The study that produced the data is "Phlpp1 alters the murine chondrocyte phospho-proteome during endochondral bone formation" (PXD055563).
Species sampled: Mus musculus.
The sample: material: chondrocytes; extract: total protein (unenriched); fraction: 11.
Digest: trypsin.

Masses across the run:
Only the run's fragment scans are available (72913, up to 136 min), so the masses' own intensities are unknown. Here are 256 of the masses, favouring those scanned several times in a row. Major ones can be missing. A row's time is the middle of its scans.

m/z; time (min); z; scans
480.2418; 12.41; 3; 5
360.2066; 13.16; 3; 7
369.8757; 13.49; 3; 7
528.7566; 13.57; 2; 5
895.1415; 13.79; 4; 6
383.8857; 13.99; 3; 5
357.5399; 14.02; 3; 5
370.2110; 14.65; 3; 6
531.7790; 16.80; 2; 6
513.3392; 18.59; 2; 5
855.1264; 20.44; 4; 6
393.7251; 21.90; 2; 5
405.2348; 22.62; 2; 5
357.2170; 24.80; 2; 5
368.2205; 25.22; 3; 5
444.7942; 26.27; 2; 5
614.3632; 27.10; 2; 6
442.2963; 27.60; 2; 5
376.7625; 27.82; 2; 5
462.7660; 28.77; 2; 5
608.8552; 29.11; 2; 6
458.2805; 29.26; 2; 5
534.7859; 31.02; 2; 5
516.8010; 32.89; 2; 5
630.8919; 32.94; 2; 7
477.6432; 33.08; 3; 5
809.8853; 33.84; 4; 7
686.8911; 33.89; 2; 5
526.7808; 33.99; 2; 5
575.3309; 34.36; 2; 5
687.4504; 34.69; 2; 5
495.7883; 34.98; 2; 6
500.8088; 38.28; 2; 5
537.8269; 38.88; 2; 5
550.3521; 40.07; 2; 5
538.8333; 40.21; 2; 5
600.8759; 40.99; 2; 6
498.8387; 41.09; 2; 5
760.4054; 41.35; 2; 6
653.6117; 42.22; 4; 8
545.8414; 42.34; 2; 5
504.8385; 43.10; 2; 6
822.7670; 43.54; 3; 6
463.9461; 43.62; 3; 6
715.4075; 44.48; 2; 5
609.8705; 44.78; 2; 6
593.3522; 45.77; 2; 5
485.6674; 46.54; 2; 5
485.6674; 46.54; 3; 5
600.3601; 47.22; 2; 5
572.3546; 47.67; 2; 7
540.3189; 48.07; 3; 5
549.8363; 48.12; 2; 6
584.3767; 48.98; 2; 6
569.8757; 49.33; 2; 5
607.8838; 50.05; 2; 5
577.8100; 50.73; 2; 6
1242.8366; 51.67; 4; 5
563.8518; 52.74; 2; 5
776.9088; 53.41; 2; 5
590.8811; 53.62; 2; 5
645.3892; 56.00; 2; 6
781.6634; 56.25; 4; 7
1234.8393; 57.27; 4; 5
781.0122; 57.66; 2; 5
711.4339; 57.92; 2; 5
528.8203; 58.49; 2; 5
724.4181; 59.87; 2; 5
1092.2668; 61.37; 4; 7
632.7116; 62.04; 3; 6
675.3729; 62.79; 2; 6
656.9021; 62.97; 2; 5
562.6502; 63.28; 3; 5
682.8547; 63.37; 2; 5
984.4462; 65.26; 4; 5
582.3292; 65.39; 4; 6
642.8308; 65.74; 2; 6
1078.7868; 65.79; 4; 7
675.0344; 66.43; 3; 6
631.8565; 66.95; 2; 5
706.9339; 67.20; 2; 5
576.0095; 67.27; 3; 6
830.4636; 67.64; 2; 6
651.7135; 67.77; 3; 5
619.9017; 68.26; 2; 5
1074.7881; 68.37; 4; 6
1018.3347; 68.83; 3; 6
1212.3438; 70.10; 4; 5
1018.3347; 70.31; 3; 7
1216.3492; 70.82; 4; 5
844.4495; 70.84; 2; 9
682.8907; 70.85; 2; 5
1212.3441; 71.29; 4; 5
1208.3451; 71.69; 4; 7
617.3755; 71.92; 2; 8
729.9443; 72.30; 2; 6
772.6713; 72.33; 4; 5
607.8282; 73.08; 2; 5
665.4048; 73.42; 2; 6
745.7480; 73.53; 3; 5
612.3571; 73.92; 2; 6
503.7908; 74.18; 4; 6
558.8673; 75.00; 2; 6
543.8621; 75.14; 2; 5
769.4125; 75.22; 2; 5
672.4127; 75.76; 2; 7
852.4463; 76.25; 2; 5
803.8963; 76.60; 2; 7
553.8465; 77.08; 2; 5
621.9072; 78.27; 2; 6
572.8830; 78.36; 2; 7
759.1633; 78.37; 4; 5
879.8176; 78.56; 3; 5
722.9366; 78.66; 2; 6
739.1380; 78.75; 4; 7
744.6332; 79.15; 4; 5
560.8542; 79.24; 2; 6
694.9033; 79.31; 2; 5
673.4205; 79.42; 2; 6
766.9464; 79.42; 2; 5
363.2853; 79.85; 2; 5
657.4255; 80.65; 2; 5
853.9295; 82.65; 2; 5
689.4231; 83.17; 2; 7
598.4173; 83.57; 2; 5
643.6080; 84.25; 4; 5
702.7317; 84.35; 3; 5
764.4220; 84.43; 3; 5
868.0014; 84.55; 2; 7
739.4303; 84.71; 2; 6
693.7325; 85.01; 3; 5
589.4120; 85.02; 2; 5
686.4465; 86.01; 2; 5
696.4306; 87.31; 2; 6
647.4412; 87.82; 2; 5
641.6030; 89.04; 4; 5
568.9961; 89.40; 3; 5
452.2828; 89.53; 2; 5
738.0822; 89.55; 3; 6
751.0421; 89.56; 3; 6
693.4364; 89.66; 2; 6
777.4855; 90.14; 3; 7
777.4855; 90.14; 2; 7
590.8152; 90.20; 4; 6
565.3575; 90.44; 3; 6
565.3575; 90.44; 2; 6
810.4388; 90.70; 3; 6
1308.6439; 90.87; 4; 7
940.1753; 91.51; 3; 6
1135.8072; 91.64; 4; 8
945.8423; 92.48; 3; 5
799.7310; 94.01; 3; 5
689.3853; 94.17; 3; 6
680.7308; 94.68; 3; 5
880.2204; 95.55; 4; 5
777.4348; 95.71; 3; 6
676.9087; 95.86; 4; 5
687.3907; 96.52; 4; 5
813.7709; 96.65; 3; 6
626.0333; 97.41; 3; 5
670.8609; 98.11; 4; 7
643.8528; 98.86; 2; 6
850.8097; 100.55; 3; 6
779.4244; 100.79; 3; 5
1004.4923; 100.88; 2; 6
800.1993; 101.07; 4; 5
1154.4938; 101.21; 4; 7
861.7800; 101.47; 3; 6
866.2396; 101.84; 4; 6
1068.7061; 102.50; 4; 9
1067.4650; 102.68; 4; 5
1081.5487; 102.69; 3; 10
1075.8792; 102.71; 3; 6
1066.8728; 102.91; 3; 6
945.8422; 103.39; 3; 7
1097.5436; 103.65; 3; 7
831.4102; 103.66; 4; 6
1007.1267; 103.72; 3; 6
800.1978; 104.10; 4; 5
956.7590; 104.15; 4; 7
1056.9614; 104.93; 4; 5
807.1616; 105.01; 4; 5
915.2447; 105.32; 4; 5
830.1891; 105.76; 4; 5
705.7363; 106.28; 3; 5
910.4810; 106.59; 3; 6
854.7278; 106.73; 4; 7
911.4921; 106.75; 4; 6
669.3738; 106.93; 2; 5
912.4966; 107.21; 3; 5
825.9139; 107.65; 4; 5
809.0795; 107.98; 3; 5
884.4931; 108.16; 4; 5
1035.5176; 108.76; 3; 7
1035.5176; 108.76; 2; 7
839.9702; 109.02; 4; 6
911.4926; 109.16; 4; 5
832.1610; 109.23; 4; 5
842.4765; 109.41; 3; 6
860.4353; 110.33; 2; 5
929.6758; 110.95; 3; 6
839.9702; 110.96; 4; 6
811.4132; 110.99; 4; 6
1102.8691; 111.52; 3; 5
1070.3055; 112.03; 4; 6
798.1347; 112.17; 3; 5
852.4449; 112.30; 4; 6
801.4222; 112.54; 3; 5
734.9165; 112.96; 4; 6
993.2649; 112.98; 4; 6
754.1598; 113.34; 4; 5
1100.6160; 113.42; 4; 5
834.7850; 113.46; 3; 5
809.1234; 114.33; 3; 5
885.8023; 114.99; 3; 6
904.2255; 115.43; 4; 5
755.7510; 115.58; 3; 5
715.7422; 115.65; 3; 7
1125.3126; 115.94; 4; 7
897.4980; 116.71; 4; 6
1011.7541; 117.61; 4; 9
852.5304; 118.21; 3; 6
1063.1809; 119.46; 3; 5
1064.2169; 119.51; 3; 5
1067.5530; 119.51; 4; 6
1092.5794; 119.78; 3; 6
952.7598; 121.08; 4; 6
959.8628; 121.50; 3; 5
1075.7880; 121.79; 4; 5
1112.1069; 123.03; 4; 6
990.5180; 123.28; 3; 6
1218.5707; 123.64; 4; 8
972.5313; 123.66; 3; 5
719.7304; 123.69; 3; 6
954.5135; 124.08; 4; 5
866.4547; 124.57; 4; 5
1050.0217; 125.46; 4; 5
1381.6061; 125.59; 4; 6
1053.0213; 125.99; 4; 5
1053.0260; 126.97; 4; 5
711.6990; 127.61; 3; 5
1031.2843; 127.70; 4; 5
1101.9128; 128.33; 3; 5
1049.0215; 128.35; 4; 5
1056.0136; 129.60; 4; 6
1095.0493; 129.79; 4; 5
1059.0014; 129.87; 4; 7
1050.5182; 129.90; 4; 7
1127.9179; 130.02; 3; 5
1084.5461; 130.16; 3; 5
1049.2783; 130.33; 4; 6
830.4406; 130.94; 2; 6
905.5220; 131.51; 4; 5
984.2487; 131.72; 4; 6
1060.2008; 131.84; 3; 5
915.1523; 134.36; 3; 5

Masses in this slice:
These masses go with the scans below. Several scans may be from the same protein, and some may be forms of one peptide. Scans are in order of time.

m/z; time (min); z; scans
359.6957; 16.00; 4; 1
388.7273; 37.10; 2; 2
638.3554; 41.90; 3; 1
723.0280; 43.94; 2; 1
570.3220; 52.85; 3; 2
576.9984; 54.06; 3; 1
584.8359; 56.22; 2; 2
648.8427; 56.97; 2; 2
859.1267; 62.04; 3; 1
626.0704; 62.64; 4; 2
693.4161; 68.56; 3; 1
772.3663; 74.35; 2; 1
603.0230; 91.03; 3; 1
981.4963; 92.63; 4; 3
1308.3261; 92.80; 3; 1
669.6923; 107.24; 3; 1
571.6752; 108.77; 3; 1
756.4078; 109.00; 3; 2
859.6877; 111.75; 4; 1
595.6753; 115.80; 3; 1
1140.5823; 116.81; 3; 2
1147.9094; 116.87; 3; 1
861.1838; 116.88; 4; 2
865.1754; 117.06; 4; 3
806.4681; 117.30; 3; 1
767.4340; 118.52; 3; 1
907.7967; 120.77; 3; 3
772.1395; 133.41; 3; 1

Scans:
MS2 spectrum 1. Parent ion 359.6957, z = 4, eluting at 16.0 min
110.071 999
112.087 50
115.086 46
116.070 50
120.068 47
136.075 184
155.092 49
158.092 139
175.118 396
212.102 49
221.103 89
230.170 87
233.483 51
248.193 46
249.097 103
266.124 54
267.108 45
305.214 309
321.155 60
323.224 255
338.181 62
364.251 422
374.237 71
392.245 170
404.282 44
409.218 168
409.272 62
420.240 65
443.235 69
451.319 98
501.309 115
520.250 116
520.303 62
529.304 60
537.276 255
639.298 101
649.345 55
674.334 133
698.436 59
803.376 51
Leading candidate: [TMTpro]-LSQEHQAYR
Estimated confidence: 95%
Protein: Bis(5'-nucleosyl)-tetraphosphatase [asymmetrical] (Nudt2, P56380)
Fragment ions: y1 175.118; y2 338.181; y3 409.218; y4 537.276; y5 674.334; y6 803.376; y1-NH3 158.092; y2-NH3 321.155; y4-NH3 520.250; int EH-H2O 249.097; int HQ 266.124; int EH 267.108; imm H 110.071; imm R-NH3 112.087; imm Y 136.075; whole tag 305.214

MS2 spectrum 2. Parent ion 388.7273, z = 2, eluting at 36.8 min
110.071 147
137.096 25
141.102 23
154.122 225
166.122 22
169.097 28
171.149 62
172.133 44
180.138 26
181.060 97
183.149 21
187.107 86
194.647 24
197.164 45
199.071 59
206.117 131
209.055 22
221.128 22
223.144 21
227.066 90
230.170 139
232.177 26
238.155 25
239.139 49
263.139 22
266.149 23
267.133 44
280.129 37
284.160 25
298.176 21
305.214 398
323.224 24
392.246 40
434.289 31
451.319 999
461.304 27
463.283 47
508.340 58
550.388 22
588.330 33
Leading candidate: no peptide assigned

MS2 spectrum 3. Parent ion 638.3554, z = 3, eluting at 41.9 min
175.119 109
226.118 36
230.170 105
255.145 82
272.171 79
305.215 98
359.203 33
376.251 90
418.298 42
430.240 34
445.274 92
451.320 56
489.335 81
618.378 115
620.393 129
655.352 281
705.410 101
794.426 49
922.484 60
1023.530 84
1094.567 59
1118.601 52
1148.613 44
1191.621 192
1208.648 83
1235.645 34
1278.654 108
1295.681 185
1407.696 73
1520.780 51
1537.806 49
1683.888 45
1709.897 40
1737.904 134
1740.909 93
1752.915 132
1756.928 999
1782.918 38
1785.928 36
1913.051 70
Leading candidate: [TMTpro]-ALESPATQRPQASPR
Estimated confidence: 99%
Protein: Retrotransposon Gag-like protein 3 (Rtl3, Q6P1Y1)
Fragment ions: y1 175.119; y2 272.171; y3 359.203; y4 430.240; y6 655.352; y11 1208.648; y12 1295.681; y14 1537.806; b1 376.251; b2 489.335; b3 618.378; b4 705.410; y2-NH3 255.145; y7-NH3 794.426; y8-NH3 922.484; y9-NH3 1023.530; y10-NH3 1094.567; y11-NH3 1191.621; y12-NH3 1278.654; y13-NH3 1407.696; y14-NH3 1520.780; precursor 1913.051; int PQ 226.118; whole tag 305.215

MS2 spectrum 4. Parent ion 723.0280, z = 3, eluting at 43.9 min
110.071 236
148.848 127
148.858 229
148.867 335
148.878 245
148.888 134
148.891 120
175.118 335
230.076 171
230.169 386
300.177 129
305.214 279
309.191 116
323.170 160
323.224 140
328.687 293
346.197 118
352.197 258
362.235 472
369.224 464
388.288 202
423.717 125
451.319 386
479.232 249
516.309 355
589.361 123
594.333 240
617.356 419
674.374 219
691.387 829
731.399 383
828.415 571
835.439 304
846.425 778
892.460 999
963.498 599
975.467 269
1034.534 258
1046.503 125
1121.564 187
Leading candidate: [TMTpro]-GPGTGGDEASAAGGSPPQPPR
Estimated confidence: 99%
Protein: Insulin receptor substrate 2 (Irs2, P81122)
Fragment ions: y1 175.118; y3 369.224; y5 594.333; y6 691.387; y6++ 346.197; y8 835.439; y9 892.460; y10 963.498; y11 1034.534; y12 1121.564; b1 362.235; b3 516.309; b4 617.356; b5 674.374; b6 731.399; b7 846.425; b8 975.467; b9 1046.503; y3-NH3 352.197; b7-H2O 828.415; a4 589.361; int GGD 230.076; int PPQ 323.170; whole tag 305.214

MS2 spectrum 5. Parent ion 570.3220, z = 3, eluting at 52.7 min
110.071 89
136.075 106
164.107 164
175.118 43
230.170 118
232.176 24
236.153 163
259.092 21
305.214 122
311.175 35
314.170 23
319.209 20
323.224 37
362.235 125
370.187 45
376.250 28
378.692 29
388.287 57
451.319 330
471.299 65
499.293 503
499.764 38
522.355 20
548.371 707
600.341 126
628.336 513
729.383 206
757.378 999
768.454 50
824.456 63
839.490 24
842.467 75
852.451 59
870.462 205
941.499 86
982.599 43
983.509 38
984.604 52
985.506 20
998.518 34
Leading candidate: [TMTpro]-GHEELAGYPK[TMTpro]
Estimated confidence: 99%
Protein: Stromelysin-1 (Mmp3, P28862)
Fragment ions: y1 451.319; y2 548.371; y4 768.454; y5 839.490; b1 362.235; b2 499.293; b3 628.336; b4 757.378; b5 870.462; b6 941.499; b7 998.518; b7++ 499.764; b4-H2O++ 370.187; b5-H2O 852.451; a2 471.299; a3 600.341; a4 729.383; a5 842.467; int EE 259.092; int ELA 314.170; imm H 110.071; imm Y 136.075; whole tag 305.214

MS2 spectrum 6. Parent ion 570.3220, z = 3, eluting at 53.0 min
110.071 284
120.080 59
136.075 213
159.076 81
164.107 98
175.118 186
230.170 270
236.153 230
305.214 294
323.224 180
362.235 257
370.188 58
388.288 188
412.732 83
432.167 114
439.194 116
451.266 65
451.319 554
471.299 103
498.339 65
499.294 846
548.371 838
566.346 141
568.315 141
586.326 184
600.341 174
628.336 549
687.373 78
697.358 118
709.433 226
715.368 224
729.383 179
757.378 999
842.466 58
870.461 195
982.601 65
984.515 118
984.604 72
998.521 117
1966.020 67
Same precursor as scan 5 and at about the same time. Shared peaks include that scan's b1, b2, b3, b4, b5, b7, y1 and y2.
Leading candidate: [TMTpro]-GHEELAGYPK[TMTpro]
Estimated confidence: 99%
Protein: Stromelysin-1 (Mmp3, P28862)
Fragment ions: y1 451.319; y2 548.371; b1 362.235; b2 499.294; b3 628.336; b4 757.378; b5 870.461; b7 998.521; b4-H2O++ 370.188; a2 471.299; a3 600.341; a4 729.383; a5 842.466; imm H 110.071; imm Y 136.075; whole tag 305.214

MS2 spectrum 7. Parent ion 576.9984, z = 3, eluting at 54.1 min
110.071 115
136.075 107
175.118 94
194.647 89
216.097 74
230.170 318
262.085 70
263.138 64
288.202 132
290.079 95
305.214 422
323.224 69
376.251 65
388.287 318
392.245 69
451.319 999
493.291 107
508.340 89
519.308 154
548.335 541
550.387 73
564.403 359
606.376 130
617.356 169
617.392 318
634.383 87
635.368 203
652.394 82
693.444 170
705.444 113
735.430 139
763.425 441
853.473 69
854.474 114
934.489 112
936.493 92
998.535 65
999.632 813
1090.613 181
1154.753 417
Leading candidate: K[TMTpro]DSQIC[Carbamidomethyl]ELK[TMTpro]
Estimated confidence: 98%
Protein: Mesencephalic astrocyte-derived neurotrophic factor (Manf, Q9CXI5)
Fragment ions: y1 451.319; y2 564.403; y3 693.444; y4 853.473; b2 548.335; b3 635.368; b4 763.425; b3-H2O 617.356; a4 735.430; whole tag 305.214

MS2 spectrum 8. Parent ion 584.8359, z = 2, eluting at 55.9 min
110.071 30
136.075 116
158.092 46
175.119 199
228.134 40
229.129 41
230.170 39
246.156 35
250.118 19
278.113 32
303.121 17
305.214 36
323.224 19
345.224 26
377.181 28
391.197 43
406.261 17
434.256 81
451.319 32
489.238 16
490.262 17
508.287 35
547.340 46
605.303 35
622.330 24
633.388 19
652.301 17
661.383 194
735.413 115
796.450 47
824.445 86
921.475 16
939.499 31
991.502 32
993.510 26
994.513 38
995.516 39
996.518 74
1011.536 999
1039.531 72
Leading candidate: [TMTpro]-ELNYVAR
Estimated confidence: 99%
Protein: Bis(5'-nucleosyl)-tetraphosphatase [asymmetrical] (Nudt2, P56380)
Fragment ions: y1 175.119; y2 246.156; y3 345.224; y4 508.287; y5 622.330; y6 735.413; b1 434.256; b2 547.340; b3 661.383; b4 824.445; y1-NH3 158.092; y2-NH3 229.129; y5-NH3 605.303; a1 406.261; a3 633.388; a4 796.450; int NYV 377.181; int LNY 391.197; int LNYV 490.262; imm Y 136.075; whole tag 305.214

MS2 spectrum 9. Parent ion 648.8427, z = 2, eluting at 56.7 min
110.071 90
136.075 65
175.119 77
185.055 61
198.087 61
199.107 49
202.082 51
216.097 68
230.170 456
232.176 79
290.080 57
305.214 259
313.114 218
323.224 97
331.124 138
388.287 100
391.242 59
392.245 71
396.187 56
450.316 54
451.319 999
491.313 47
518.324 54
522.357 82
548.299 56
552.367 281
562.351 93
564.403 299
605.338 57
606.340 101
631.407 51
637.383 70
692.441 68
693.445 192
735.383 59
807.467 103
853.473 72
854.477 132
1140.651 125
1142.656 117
Compared with scan 7, this peptide measures about 432.30 Da lighter. Recurring here: scan 7's y1, y2, y3 and y4. Moved by the same mass: scan 7's b4 to 331.124 (b3 here).
Leading candidate: DSQIC[Carbamidomethyl]ELK[TMTpro]
Estimated confidence: 99%
Protein: Mesencephalic astrocyte-derived neurotrophic factor (Manf, Q9CXI5) (or a close relative)
Fragment ions: y1 451.319; y2 564.403; y3 693.445; y4 853.473; b3 331.124; b2-H2O 185.055; b3-H2O 313.114; whole tag 305.214

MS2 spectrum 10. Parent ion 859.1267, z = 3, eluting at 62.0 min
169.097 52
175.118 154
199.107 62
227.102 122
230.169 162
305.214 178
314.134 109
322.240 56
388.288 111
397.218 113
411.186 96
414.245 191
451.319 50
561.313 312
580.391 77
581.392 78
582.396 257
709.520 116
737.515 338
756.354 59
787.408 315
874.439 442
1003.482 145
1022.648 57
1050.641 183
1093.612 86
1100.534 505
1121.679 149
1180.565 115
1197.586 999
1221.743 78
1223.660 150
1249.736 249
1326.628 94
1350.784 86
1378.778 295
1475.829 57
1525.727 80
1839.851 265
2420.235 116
Leading candidate: [TMTpro]-K[TMTpro]PSEAQEPPESPEFPAAR
Estimated confidence: 99%
Protein: Retrotransposon Gag-like protein 3 (Rtl3, Q6P1Y1)
Fragment ions: y1 175.118; y4 414.245; y5 561.313; y7 787.408; y8 874.439; y9 1003.482; y10 1100.534; y11 1197.586; y12 1326.628; y14 1525.727; b1 737.515; b4 1050.641; b5 1121.679; b6 1249.736; b7 1378.778; b8 1475.829; y4-NH3 397.218; y11-NH3 1180.565; a1 709.520; a4 1022.648; a6 1221.743; a7 1350.784; int PA 169.097; int EP-CO 199.107; int EP 227.102; int PSE 314.134; int PPES 411.186; whole tag 305.214

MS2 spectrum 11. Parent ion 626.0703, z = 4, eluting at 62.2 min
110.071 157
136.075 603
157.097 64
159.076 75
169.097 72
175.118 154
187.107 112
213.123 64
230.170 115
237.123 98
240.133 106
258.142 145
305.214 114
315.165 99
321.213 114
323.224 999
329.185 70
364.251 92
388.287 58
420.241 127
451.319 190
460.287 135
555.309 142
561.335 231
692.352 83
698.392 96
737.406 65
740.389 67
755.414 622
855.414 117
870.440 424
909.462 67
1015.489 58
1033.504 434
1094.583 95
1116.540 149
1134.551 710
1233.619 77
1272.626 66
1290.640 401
Leading candidate: no confident match

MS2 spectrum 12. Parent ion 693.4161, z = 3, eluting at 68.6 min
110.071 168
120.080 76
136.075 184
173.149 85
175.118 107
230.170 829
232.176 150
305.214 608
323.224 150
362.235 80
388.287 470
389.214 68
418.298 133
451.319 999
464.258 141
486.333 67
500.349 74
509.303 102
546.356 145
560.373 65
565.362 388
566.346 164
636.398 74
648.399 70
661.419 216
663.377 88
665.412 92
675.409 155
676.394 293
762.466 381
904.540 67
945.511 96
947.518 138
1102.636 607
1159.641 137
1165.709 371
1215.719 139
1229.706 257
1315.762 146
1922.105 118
Leading candidate: [TMTpro]-K[TMTpro]SYDLTPVDK[TMTpro]
Estimated confidence: 99%
Protein: Sec1 family domain-containing protein 1 (Scfd1, Q8BRF7)
Fragment ions: y1 451.319; y2 566.346; y3 665.412; y4 762.466; b4 1102.636; b5 1215.719; imm Y 136.075; whole tag 305.214

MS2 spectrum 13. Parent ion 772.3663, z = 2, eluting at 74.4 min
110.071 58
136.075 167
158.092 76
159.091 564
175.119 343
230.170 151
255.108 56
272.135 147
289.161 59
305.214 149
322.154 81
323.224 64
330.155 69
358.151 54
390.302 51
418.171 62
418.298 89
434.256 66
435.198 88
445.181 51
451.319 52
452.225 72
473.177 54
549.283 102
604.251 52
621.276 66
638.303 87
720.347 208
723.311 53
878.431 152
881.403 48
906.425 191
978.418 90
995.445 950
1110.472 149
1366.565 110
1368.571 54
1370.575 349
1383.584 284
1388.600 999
Leading candidate: [TMTpro]-EDGGGWWYNR
Estimated confidence: 99%
Protein: Fibrinogen beta chain (Fgb, Q8K0E8)
Fragment ions: y1 175.119; y2 289.161; y3 452.225; y4 638.303; y6 881.403; y8 995.445; y9 1110.472; b1 434.256; b2 549.283; b5 720.347; b6 906.425; y1-NH3 158.092; y2-NH3 272.135; y3-NH3 435.198; y4-NH3 621.276; y8-NH3 978.418; a6 878.431; int GGGW 358.151; imm Y 136.075; imm W 159.091; whole tag 305.214

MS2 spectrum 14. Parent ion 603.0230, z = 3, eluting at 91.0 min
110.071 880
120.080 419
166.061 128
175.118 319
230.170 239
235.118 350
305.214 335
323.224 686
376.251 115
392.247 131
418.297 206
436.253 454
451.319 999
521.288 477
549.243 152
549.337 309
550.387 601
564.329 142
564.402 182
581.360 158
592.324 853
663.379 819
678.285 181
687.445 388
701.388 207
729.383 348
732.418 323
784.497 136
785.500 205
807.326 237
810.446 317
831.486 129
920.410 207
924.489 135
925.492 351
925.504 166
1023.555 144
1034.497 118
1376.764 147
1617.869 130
Leading candidate: [TMTpro]-MLNFNVPHVK[TMTpro]
Estimated confidence: 99%
Protein: Sec1 family domain-containing protein 1 (Scfd1, Q8BRF7)
Fragment ions: y1 451.319; y2 550.387; y3 687.445; y4 784.497; b1 436.253; b2 549.337; b3 663.379; b4 810.446; b5 924.489; b6 1023.555; y7-NH3++ 564.329; int PH 235.118; imm H 110.071; imm F 120.080; whole tag 305.214

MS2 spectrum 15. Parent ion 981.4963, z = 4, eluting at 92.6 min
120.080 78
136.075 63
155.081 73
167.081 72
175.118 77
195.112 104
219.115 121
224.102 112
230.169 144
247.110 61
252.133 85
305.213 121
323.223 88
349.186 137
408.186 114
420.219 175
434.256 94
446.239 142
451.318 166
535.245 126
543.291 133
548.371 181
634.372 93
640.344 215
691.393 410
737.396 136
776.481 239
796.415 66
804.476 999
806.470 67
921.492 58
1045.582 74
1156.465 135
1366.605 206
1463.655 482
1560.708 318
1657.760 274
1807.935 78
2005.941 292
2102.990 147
Leading candidate: [TMTpro]-ELSGLPSGPSVGSGPPPPPPGPPPPPISTSSGSDDSASR
Estimated confidence: 90%
Protein: Adenylyl cyclase-associated protein 1 (Cap1, P40124)
Fragment ions: y1 175.118; y4 420.219; y5 535.245; y12 1156.465; y14 1366.605; y15 1463.655; y16 1560.708; y17 1657.760; y21 2005.941; y22 2102.990; b1 434.256; b3 634.372; b4 691.393; b5 804.476; b8 1045.582; a5 776.481; int GP 155.081; int PP 195.112; int GPP 252.133; int GPPP 349.186; int PPPPG 446.239; int PPPPPG 543.291; whole tag 305.213

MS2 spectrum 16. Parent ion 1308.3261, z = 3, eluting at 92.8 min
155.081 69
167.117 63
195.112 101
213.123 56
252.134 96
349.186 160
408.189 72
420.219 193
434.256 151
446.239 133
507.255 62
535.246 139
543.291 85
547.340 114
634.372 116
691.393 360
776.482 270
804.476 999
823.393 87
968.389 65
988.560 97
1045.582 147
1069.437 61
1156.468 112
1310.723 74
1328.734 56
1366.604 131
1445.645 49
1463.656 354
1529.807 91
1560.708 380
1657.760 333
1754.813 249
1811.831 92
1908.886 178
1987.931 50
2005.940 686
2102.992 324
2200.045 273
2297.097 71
Same neutral mass as scan 15, in a different charge state and at about the same time. The peaks in common include that scan's y5, y12, y14, y15, y16, y17, y21 and y22.
Leading candidate: [TMTpro]-ELSGLPSGPSVGSGPPPPPPGPPPPPISTSSGSDDSASR
Estimated confidence: 99%
Protein: Adenylyl cyclase-associated protein 1 (Cap1, P40124)
Fragment ions: y4 420.219; y5 535.246; y10 968.389; y11 1069.437; y12 1156.468; y14 1366.604; y15 1463.656; y16 1560.708; y17 1657.760; y18 1754.813; y19 1811.831; y20 1908.886; y21 2005.940; y22 2102.992; y23 2200.045; y24 2297.097; b1 434.256; b2 547.340; b3 634.372; b4 691.393; b5 804.476; b7 988.560; b8 1045.582; b11 1328.734; b14 1529.807; y15-H2O 1445.645; y21-H2O 1987.931; b11-H2O 1310.723; a5 776.482; int GP 155.081; int PP-CO 167.117; int PP 195.112; int GPP 252.134; int GPPP 349.186; int PPPPG 446.239; int PPPPPG 543.291

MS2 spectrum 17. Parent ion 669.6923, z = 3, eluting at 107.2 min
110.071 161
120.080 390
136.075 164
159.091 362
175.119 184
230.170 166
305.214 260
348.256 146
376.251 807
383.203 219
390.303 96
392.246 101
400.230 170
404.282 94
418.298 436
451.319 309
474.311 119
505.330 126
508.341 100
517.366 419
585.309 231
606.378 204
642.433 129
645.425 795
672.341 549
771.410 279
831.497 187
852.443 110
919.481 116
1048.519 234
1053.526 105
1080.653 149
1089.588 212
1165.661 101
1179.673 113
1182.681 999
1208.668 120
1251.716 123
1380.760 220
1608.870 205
Leading candidate: [TMTpro]-LVQWEEFVSGQPQR
Estimated confidence: 99%
Protein: Biogenesis of lysosome-related organelles complex 1 subunit 5 (Bloc1s5, Q8R015)
Fragment ions: y1 175.119; y3 400.230; y5 585.309; y6 672.341; y7 771.410; b1 418.298; b2 517.366; b3 645.425; b4 831.497; b6 1089.588; y3-NH3 383.203; a1 390.303; imm F 120.080; imm W 159.091; whole tag 305.214

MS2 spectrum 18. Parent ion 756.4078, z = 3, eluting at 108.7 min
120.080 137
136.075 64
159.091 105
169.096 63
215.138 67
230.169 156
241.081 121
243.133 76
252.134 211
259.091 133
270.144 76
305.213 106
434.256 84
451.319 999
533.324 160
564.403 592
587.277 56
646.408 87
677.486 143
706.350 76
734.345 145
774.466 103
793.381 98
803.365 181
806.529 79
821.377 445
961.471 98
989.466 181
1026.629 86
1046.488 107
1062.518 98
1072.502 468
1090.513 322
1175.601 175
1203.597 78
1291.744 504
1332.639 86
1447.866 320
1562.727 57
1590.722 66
Leading candidate: DRDVTFSPATIEEELIK[TMTpro]
Estimated confidence: 99%
Protein: Mesencephalic astrocyte-derived neurotrophic factor (Manf, Q9CXI5)
Fragment ions: y1 451.319; y2 564.403; y3 677.486; y4 806.529; b5 587.277; b6 734.345; b7 821.377; b9 989.466; b10 1090.513; b11 1203.597; b12 1332.639; b14 1590.722; b7-H2O 803.365; b10-H2O 1072.502; a6 706.350; a7 793.381; a9 961.471; a10 1062.518; a11 1175.601; a14 1562.727; int PA 169.096; int TI 215.138; int EE-H2O 241.081; int IE 243.133; int PAT-H2O 252.134; int EE 259.091; int PAT 270.144; imm F 120.080; whole tag 305.213

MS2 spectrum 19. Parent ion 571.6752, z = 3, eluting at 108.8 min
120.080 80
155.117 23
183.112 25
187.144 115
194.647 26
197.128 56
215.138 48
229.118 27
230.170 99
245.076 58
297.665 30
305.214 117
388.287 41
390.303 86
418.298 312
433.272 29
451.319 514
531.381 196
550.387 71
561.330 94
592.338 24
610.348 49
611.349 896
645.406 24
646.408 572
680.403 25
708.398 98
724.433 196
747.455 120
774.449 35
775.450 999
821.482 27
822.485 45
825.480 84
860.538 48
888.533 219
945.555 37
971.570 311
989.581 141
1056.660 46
Leading candidate: [TMTpro]-ILDELTLC[Carbamidomethyl]K[TMTpro]
Estimated confidence: 99%
Fragment ions: y1 451.319; y2 611.349; y3 724.433; y4 825.480; b1 418.298; b2 531.381; b3 646.408; b4 775.450; b5 888.533; b6 989.581; y2-NH3++ 297.665; b6-H2O 971.570; a1 390.303; a4 747.455; a5 860.538; int LT-CO 187.144; int LT-H2O 197.128; int LT 215.138; int LD 229.118; int DE 245.076; whole tag 305.214

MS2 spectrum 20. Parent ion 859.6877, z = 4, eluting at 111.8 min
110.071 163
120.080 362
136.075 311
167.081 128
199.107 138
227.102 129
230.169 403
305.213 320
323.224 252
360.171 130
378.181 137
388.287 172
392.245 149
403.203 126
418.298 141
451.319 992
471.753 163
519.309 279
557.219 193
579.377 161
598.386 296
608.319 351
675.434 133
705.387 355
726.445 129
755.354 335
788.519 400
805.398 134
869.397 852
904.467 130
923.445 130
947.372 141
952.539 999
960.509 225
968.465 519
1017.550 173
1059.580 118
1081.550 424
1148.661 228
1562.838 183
Leading candidate: [TMTpro]-SSEM[Oxidation]NVLIPTEGGDFNEFPVPEQFK[TMTpro]
Estimated confidence: 90%
Protein: Adenylyl cyclase-associated protein 1 (Cap1, P40124)
Fragment ions: y1 451.319; y2 598.386; y3 726.445; y5 952.539; y7 1148.661; b1 392.245; b3 608.319; b4 755.354; b5 869.397; b6 968.465; b7 1081.550; b5-CH4SO 805.398; b6-CH4SO 904.467; b7-CH4SO 1017.550; int PT 199.107; int PE 227.102; int PTEGGD 557.219; imm F 120.080; whole tag 305.213

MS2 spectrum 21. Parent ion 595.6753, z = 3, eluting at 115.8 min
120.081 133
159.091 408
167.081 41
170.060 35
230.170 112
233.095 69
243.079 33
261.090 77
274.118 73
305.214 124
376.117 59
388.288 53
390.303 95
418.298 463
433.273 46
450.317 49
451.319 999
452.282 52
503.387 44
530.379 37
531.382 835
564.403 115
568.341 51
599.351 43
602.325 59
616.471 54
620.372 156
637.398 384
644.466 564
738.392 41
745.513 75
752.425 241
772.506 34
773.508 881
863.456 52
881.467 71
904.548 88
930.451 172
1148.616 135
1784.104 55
Leading candidate: [TMTpro]-LLIEMEDWK[TMTpro]
Estimated confidence: 99%
Protein: Fibrinogen beta chain (Fgb, Q8K0E8)
Fragment ions: y1 451.319; y2 637.398; y3 752.425; y4 881.467; b1 418.298; b2 531.382; b3 644.466; b4 773.508; b5 904.548; b7 1148.616; y2-NH3 620.372; y4-H2O 863.456; a1 390.303; a2 503.387; a3 616.471; a4 745.513; int EM-CO 233.095; int EM-H2O 243.079; int EM 261.090; int MED 376.117; imm W 159.091; whole tag 305.214

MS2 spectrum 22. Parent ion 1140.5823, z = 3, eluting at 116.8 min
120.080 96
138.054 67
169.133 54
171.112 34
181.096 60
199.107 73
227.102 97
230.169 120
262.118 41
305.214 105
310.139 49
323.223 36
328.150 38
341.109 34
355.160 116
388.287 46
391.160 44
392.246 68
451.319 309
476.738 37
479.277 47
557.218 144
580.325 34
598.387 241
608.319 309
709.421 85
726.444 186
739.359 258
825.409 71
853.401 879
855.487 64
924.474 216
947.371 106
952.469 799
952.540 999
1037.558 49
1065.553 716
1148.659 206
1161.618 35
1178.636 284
Against scan 20, this peptide measures about 16.00 Da lighter. Recurring here: scan 20's b1, b3, y1, y2, y3, y5 and y7. Shifted by that mass: scan 20's b4 to 739.359, b5 to 853.401, b6 to 952.469, b7 to 1065.553.
Leading candidate: [TMTpro]-SSEMNVLIPTEGGDFNEFPVPEQFK[TMTpro]
Estimated confidence: 99%
Protein: Adenylyl cyclase-associated protein 1 (Cap1, P40124)
Fragment ions: y1 451.319; y2 598.387; y3 726.444; y4 855.487; y5 952.540; y7 1148.659; b1 392.246; b2 479.277; b3 608.319; b4 739.359; b5 853.401; b6 952.469; b7 1065.553; b8 1178.636; y3-NH3 709.421; b8-NH3 1161.618; a3 580.325; a5 825.409; a6 924.474; a7 1037.558; int PT-CO 171.112; int PT-H2O 181.096; int PT 199.107; int PE 227.102; int FN 262.118; int PTE-H2O 310.139; int PTE 328.150; int PEQ 355.160; int FNE 391.160; int PTEGGD 557.218; imm F 120.080; whole tag 305.214

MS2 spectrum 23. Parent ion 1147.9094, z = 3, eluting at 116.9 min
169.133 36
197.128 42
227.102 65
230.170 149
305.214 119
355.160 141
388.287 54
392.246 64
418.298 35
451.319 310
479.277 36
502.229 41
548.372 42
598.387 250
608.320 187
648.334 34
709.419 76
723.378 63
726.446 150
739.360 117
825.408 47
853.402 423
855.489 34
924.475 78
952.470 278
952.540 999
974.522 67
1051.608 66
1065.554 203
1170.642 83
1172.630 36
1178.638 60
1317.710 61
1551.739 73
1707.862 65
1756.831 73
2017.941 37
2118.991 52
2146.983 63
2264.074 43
Against scan 22, the neutral mass is about 21.98 Da heavier. Recurring here: scan 22's b6, b7, b8, y1, y2, y3, y4 and y5.
Leading candidate: [TMTpro]-SSEMNVLIPTEGGDFNEFPVPEQFK[TMTpro] and a sodium ion in place of a proton (+21.982 Da), position not fixed by the fragments
Estimated confidence: 90%
Protein: Adenylyl cyclase-associated protein 1 (Cap1, P40124)
Fragment ions: y1 451.319; y2 598.387; y3 726.446; y4 855.489; y5 952.540; y6 1051.608; y17 2264.074; b1 392.246; b2 479.277; b3 608.320; b4 739.360; b5 853.402; b6 952.470; b7 1065.554; b8 1178.638; b14 1756.831; b16 2017.941; b17 2146.983; y3-NH3 709.419; a5 825.408; a6 924.475; a17 2118.991; int PV-CO 169.133; int PV 197.128; int PE 227.102; int PEQ 355.160; int PEQF 502.229; whole tag 305.214

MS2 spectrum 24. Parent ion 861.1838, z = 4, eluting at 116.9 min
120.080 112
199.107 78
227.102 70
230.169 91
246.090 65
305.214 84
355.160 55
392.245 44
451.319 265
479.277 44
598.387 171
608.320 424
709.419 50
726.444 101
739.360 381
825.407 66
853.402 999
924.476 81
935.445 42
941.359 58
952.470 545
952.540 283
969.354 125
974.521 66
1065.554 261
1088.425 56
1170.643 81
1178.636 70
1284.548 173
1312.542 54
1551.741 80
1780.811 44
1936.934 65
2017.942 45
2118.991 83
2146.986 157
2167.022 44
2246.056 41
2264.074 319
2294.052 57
Same neutral mass as scan 23, in a different charge state and at about the same time. A modification may sit on another residue here, which would move the fragments between the two sites. The peaks in common include scan 23's b8, b16, b17, y1, y2, y3, y5 and y17.
Leading candidate: [TMTpro]-SSEMNVLIPTEGGDFNEFPVPEQFK[TMTpro] plus a sodium ion in place of a proton (+21.982 Da), site not determined
Estimated confidence: 90%
Protein: Adenylyl cyclase-associated protein 1 (Cap1, P40124)
Fragment ions: y1 451.319; y2 598.387; y3 726.444; y5 952.540; y14 1936.934; y16 2167.022; y17 2264.074; b1 392.245; b2 479.277; b3 608.320; b4 739.360; b5 853.402; b6 952.470; b7 1065.554; b8 1178.636; b16 2017.942; b17 2146.986; b18 2294.052; y3-NH3 709.419; y17-H2O 2246.056; b6-NH3 935.445; a5 825.407; a6 924.476; a17 2118.991; int PT 199.107; int PE 227.102; int MN 246.090; int PEQ 355.160; imm F 120.080; whole tag 305.214

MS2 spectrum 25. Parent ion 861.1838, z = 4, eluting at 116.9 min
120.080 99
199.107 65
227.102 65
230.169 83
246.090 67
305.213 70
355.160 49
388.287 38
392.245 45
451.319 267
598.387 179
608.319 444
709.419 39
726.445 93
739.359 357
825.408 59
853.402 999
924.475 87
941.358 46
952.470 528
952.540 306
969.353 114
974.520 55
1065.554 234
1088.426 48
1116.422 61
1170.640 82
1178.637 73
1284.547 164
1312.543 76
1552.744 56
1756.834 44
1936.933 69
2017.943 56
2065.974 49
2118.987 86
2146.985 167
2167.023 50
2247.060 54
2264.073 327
Same precursor as scan 24 and at about the same time. Shared peaks include scan 24's b17, y1, y2, y3, y5, y14, y16 and y17.
Leading candidate: [TMTpro]-SSEMNVLIPTEGGDFNEFPVPEQFK[TMTpro] plus a sodium ion in place of a proton (+21.982 Da), site not determined
Estimated confidence: 90%
Protein: Adenylyl cyclase-associated protein 1 (Cap1, P40124)
Fragment ions: y1 451.319; y2 598.387; y3 726.445; y5 952.540; y14 1936.933; y15 2065.974; y16 2167.023; y17 2264.073; b1 392.245; b3 608.319; b4 739.359; b5 853.402; b6 952.470; b7 1065.554; b8 1178.637; b14 1756.834; b16 2017.943; b17 2146.985; y3-NH3 709.419; y17-NH3 2247.060; a5 825.408; a6 924.475; a17 2118.987; int PT 199.107; int PE 227.102; int MN 246.090; int PEQ 355.160; imm F 120.080; whole tag 305.213

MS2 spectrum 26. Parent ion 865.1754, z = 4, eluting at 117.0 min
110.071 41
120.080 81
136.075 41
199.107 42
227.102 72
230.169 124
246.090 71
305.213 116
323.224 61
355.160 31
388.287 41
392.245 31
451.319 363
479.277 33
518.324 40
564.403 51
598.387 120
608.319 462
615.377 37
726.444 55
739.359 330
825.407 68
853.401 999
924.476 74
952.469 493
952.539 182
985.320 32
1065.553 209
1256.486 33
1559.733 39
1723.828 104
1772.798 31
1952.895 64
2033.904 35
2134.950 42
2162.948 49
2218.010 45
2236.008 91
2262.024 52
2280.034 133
Relative to scan 22, this peptide measures about 37.95 Da heavier. Shared peaks include scan 22's b4, b5, b6, b7, y1, y2, y3 and y5.
Leading candidate: [TMTpro]-SSEMNVLIPTEGGDFNEFPVPEQFK[TMTpro], carrying a calcium ion in place of two protons (+37.947 Da) at an undetermined site
Estimated confidence: 90%
Protein: Adenylyl cyclase-associated protein 1 (Cap1, P40124)
Fragment ions: y1 451.319; y2 598.387; y3 726.444; y5 952.539; y14 1952.895; y17 2280.034; b1 392.245; b2 479.277; b3 608.319; b4 739.359; b5 853.401; b6 952.469; b7 1065.553; b14 1772.798; b16 2033.904; b17 2162.948; y17-H2O 2262.024; a5 825.407; a6 924.476; a17 2134.950; int PT 199.107; int PE 227.102; int MN 246.090; int PEQ 355.160; imm F 120.080; whole tag 305.213

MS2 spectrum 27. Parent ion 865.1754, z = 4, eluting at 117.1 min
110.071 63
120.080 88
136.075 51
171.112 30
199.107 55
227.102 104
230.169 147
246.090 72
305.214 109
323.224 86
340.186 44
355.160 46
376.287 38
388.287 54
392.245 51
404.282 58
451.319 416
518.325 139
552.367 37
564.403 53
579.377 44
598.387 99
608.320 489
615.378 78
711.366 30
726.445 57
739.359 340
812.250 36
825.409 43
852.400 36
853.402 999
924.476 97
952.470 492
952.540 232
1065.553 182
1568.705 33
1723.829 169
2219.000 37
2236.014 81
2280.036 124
Leading candidate: [TMTpro]-SSEMNVLIPTEGGDFNEFPVPEQFK[TMTpro], carrying a calcium ion in place of two protons (+37.947 Da) at an undetermined site
Estimated confidence: 40%
Protein: Adenylyl cyclase-associated protein 1 (Cap1, P40124), if the peptide is right
Fragment ions: y1 451.319; y2 598.387; y3 726.445; y11 1723.829; y17 2280.036; b1 392.245; b3 608.320; b4 739.359; b5 853.402; b6 952.470; b7 1065.553; a4 711.366; a5 825.409; a6 924.476; int PT-CO 171.112; int PT 199.107; int MN 246.090; imm F 120.080; whole tag 305.214

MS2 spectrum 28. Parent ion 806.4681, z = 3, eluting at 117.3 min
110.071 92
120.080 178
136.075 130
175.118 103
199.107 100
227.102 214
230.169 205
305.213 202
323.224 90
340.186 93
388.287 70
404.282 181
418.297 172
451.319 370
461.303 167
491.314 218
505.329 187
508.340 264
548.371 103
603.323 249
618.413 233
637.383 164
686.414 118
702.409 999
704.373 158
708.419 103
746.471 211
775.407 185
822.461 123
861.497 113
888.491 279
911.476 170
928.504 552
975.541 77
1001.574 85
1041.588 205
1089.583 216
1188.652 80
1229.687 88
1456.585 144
Leading candidate: [TMTpro]-VSPNPELLSLLQNAEGK[TMTpro]
Estimated confidence: 99%
Protein: Synaptopodin-2 (Synpo2, Q91YE8)
Fragment ions: y1 451.319; y2 508.340; y3 637.383; y4 708.419; y5 822.461; b1 404.282; b2 491.314; b4 702.409; b6 928.504; b7 1041.588; b6-NH3 911.476; int PE-CO 199.107; int PE 227.102; int PEL 340.186; whole tag 305.213

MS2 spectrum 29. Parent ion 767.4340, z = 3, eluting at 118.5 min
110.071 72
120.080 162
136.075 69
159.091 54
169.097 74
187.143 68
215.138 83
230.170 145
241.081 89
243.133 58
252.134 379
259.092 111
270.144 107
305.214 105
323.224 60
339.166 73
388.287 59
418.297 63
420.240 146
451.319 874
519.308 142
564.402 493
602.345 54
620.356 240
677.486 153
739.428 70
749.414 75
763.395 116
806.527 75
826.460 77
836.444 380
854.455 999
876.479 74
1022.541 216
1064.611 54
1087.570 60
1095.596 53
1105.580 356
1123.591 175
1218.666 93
Against scan 18, the neutral mass is about 33.08 Da heavier. Shared peaks include scan 18's y1, y2, y3 and y4. Shifted by that mass: scan 18's b5 to 620.356 (b3 here), b7 to 854.455 (b5 here), b9 to 1022.541 (b7 here), b10 to 1123.591 (b8 here).
Leading candidate: [TMTpro]-DVTFSPATIEEELIK[TMTpro]
Estimated confidence: 99%
Protein: Mesencephalic astrocyte-derived neurotrophic factor (Manf, Q9CXI5)
Fragment ions: y1 451.319; y2 564.402; y3 677.486; y4 806.527; y6 1064.611; b1 420.240; b2 519.308; b3 620.356; b5 854.455; b7 1022.541; b8 1123.591; b3-H2O 602.345; b4-H2O 749.414; b5-H2O 836.444; b8-H2O 1105.580; b9-H2O 1218.666; a5 826.460; a8 1095.596; int PA 169.097; int TI-CO 187.143; int TI 215.138; int EE-H2O 241.081; int IE 243.133; int PAT-H2O 252.134; int EE 259.092; int PAT 270.144; imm F 120.080; whole tag 305.214

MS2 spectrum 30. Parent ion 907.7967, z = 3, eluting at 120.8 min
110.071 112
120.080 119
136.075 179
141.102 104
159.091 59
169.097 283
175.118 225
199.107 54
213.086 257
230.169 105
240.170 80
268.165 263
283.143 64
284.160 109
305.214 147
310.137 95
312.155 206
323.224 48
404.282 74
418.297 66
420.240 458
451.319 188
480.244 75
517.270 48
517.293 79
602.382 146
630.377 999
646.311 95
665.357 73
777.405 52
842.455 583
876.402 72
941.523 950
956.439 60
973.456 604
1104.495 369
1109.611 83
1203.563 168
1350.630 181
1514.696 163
Leading candidate: [TMTpro]-DPIPDVPAVYFVMPTEENIDR
Estimated confidence: 99%
Protein: Sec1 family domain-containing protein 1 (Scfd1, Q8BRF7)
Fragment ions: y1 175.118; y4 517.270; y5 646.311; y7 876.402; y8 973.456; y9 1104.495; y10 1203.563; y11 1350.630; b1 420.240; b2 517.293; b3 630.377; b5 842.455; b6 941.523; b8 1109.611; a3 602.382; int PA-CO 141.102; int PA 169.097; int PT 199.107; int PD 213.086; int VPA 268.165; int PDV 312.155; int PDVPA 480.244; imm F 120.080; imm Y 136.075; whole tag 305.214

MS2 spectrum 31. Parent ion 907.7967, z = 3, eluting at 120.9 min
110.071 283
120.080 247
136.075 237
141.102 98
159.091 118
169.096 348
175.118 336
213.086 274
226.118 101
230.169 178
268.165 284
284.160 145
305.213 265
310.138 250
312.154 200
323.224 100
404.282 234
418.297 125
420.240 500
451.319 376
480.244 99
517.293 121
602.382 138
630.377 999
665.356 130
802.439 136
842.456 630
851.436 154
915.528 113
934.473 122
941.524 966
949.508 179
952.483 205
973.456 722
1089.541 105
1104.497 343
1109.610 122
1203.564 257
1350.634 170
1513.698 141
The same precursor as scan 30 and at about the same time. Shared peaks include scan 30's b5, b6, b8, y1, y8, y9, y10 and y11.
Leading candidate: [TMTpro]-DPIPDVPAVYFVMPTEENIDR
Estimated confidence: 99%
Protein: Sec1 family domain-containing protein 1 (Scfd1, Q8BRF7)
Fragment ions: y1 175.118; y8 973.456; y9 1104.497; y10 1203.564; y11 1350.634; y12 1513.698; b1 420.240; b2 517.293; b3 630.377; b5 842.456; b6 941.524; b8 1109.610; a3 602.382; int PA-CO 141.102; int PA 169.096; int PD 213.086; int VPA 268.165; int PDV 312.154; int PDVPA 480.244; imm F 120.080; imm Y 136.075; whole tag 305.213

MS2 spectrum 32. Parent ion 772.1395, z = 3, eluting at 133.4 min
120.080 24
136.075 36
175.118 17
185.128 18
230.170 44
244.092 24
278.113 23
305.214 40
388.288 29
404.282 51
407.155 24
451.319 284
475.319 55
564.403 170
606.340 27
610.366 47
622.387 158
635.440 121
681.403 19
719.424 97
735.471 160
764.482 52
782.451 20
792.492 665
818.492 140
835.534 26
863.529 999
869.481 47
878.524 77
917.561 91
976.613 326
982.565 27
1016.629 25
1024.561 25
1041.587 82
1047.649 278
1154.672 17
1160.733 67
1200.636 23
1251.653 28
Leading candidate: [TMTpro]-VAFLGALALIYNEALK[TMTpro]
Estimated confidence: 99%
Protein: Protein S100-A6 (S100a6, P14069)
Fragment ions: y1 451.319; y2 564.403; y3 635.440; y4 764.482; y5 878.524; y6 1041.587; y7 1154.672; b1 404.282; b2 475.319; b3 622.387; b4 735.471; b5 792.492; b6 863.529; b7 976.613; b8 1047.649; b9 1160.733; y6-NH3 1024.561; a6 835.534; int AL 185.128; int NE 244.092; int YN 278.113; int YNE 407.155; imm F 120.080; imm Y 136.075; whole tag 305.214

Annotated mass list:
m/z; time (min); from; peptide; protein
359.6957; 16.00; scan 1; [TMTpro]-LSQEHQAYR; Nudt2
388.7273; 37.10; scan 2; unassigned; -
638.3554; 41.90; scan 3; [TMTpro]-ALESPATQRPQASPR; Rtl3
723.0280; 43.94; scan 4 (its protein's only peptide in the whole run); [TMTpro]-GPGTGGDEASAAGGSPPQPPR; Irs2 (rests on one peptide)
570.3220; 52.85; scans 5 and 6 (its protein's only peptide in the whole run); [TMTpro]-GHEELAGYPK[TMTpro]; Mmp3 (rests on one peptide)
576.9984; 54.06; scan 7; K[TMTpro]DSQIC[Carbamidomethyl]ELK[TMTpro]; Manf
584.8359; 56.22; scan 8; [TMTpro]-ELNYVAR; Nudt2
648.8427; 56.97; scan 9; DSQIC[Carbamidomethyl]ELK[TMTpro]; Manf (or a close relative)
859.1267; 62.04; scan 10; [TMTpro]-K[TMTpro]PSEAQEPPESPEFPAAR; Rtl3
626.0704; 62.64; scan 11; unassigned; -
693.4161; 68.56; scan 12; [TMTpro]-K[TMTpro]SYDLTPVDK[TMTpro]; Scfd1
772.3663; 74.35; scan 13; [TMTpro]-EDGGGWWYNR; Fgb
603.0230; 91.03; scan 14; [TMTpro]-MLNFNVPHVK[TMTpro]; Scfd1
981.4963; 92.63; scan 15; [TMTpro]-ELSGLPSGPSVGSGPPPPPPGPPPPPISTSSGSDDSASR; Cap1
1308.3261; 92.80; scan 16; [TMTpro]-ELSGLPSGPSVGSGPPPPPPGPPPPPISTSSGSDDSASR; Cap1
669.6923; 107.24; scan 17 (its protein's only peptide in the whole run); [TMTpro]-LVQWEEFVSGQPQR; Bloc1s5 (rests on one peptide)
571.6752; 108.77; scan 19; [TMTpro]-ILDELTLC[Carbamidomethyl]K[TMTpro]; -
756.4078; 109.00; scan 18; DRDVTFSPATIEEELIK[TMTpro]; Manf
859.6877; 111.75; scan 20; [TMTpro]-SSEM[Oxidation]NVLIPTEGGDFNEFPVPEQFK[TMTpro]; Cap1
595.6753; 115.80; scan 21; [TMTpro]-LLIEMEDWK[TMTpro]; Fgb
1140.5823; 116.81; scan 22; [TMTpro]-SSEMNVLIPTEGGDFNEFPVPEQFK[TMTpro]; Cap1
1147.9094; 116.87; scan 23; [TMTpro]-SSEMNVLIPTEGGDFNEFPVPEQFK[TMTpro] + a sodium ion in place of a proton (+21.982 Da) (site open); Cap1
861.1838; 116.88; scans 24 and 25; [TMTpro]-SSEMNVLIPTEGGDFNEFPVPEQFK[TMTpro] + a sodium ion in place of a proton (+21.982 Da) (site open); Cap1
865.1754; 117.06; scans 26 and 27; [TMTpro]-SSEMNVLIPTEGGDFNEFPVPEQFK[TMTpro] with a calcium ion in place of two protons (+37.947 Da); the site is not settled; Cap1
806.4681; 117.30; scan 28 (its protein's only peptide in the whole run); [TMTpro]-VSPNPELLSLLQNAEGK[TMTpro]; Synpo2 (rests on one peptide)
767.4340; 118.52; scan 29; [TMTpro]-DVTFSPATIEEELIK[TMTpro]; Manf
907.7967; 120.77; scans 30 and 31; [TMTpro]-DPIPDVPAVYFVMPTEENIDR; Scfd1
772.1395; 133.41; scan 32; [TMTpro]-VAFLGALALIYNEALK[TMTpro]; S100a6

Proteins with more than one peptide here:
- Scans 1 and 8: 2 peptides of Bis(5'-nucleosyl)-tetraphosphatase [asymmetrical] (Nudt2, P56380). These scans cover residues 79-85 and 107-115 of its 147 residues.
- Scans 3 and 10: 2 peptides of Retrotransposon Gag-like protein 3 (Rtl3, Q6P1Y1). These scans cover residues 54-71 and 186-200 of its 553 residues.
- Scans 7, 9, 18 and 29: 4 peptides of Mesencephalic astrocyte-derived neurotrophic factor (Manf, Q9CXI5). These scans cover residues 43-59 and 109-117 of its 179 residues. 1 of the peptides could also come from a close relative.
- Scans 12, 14, 30 and 31: 3 peptides of Sec1 family domain-containing protein 1 (Scfd1, Q8BRF7). These scans cover residues 23-32, 78-98 and 312-321 of its 639 residues.
- Scans 13 and 21: 2 peptides of Fibrinogen beta chain (Fgb, Q8K0E8). These scans cover residues 330-338 and 417-426 of its 481 residues.
- Scans 15, 16, 20, 22, 23, 24, 25 and 26: 2 peptides of Adenylyl cyclase-associated protein 1 (Cap1, P40124). These scans cover residues 215-253 and 433-457 of its 474 residues. Scan 27 may belong here too.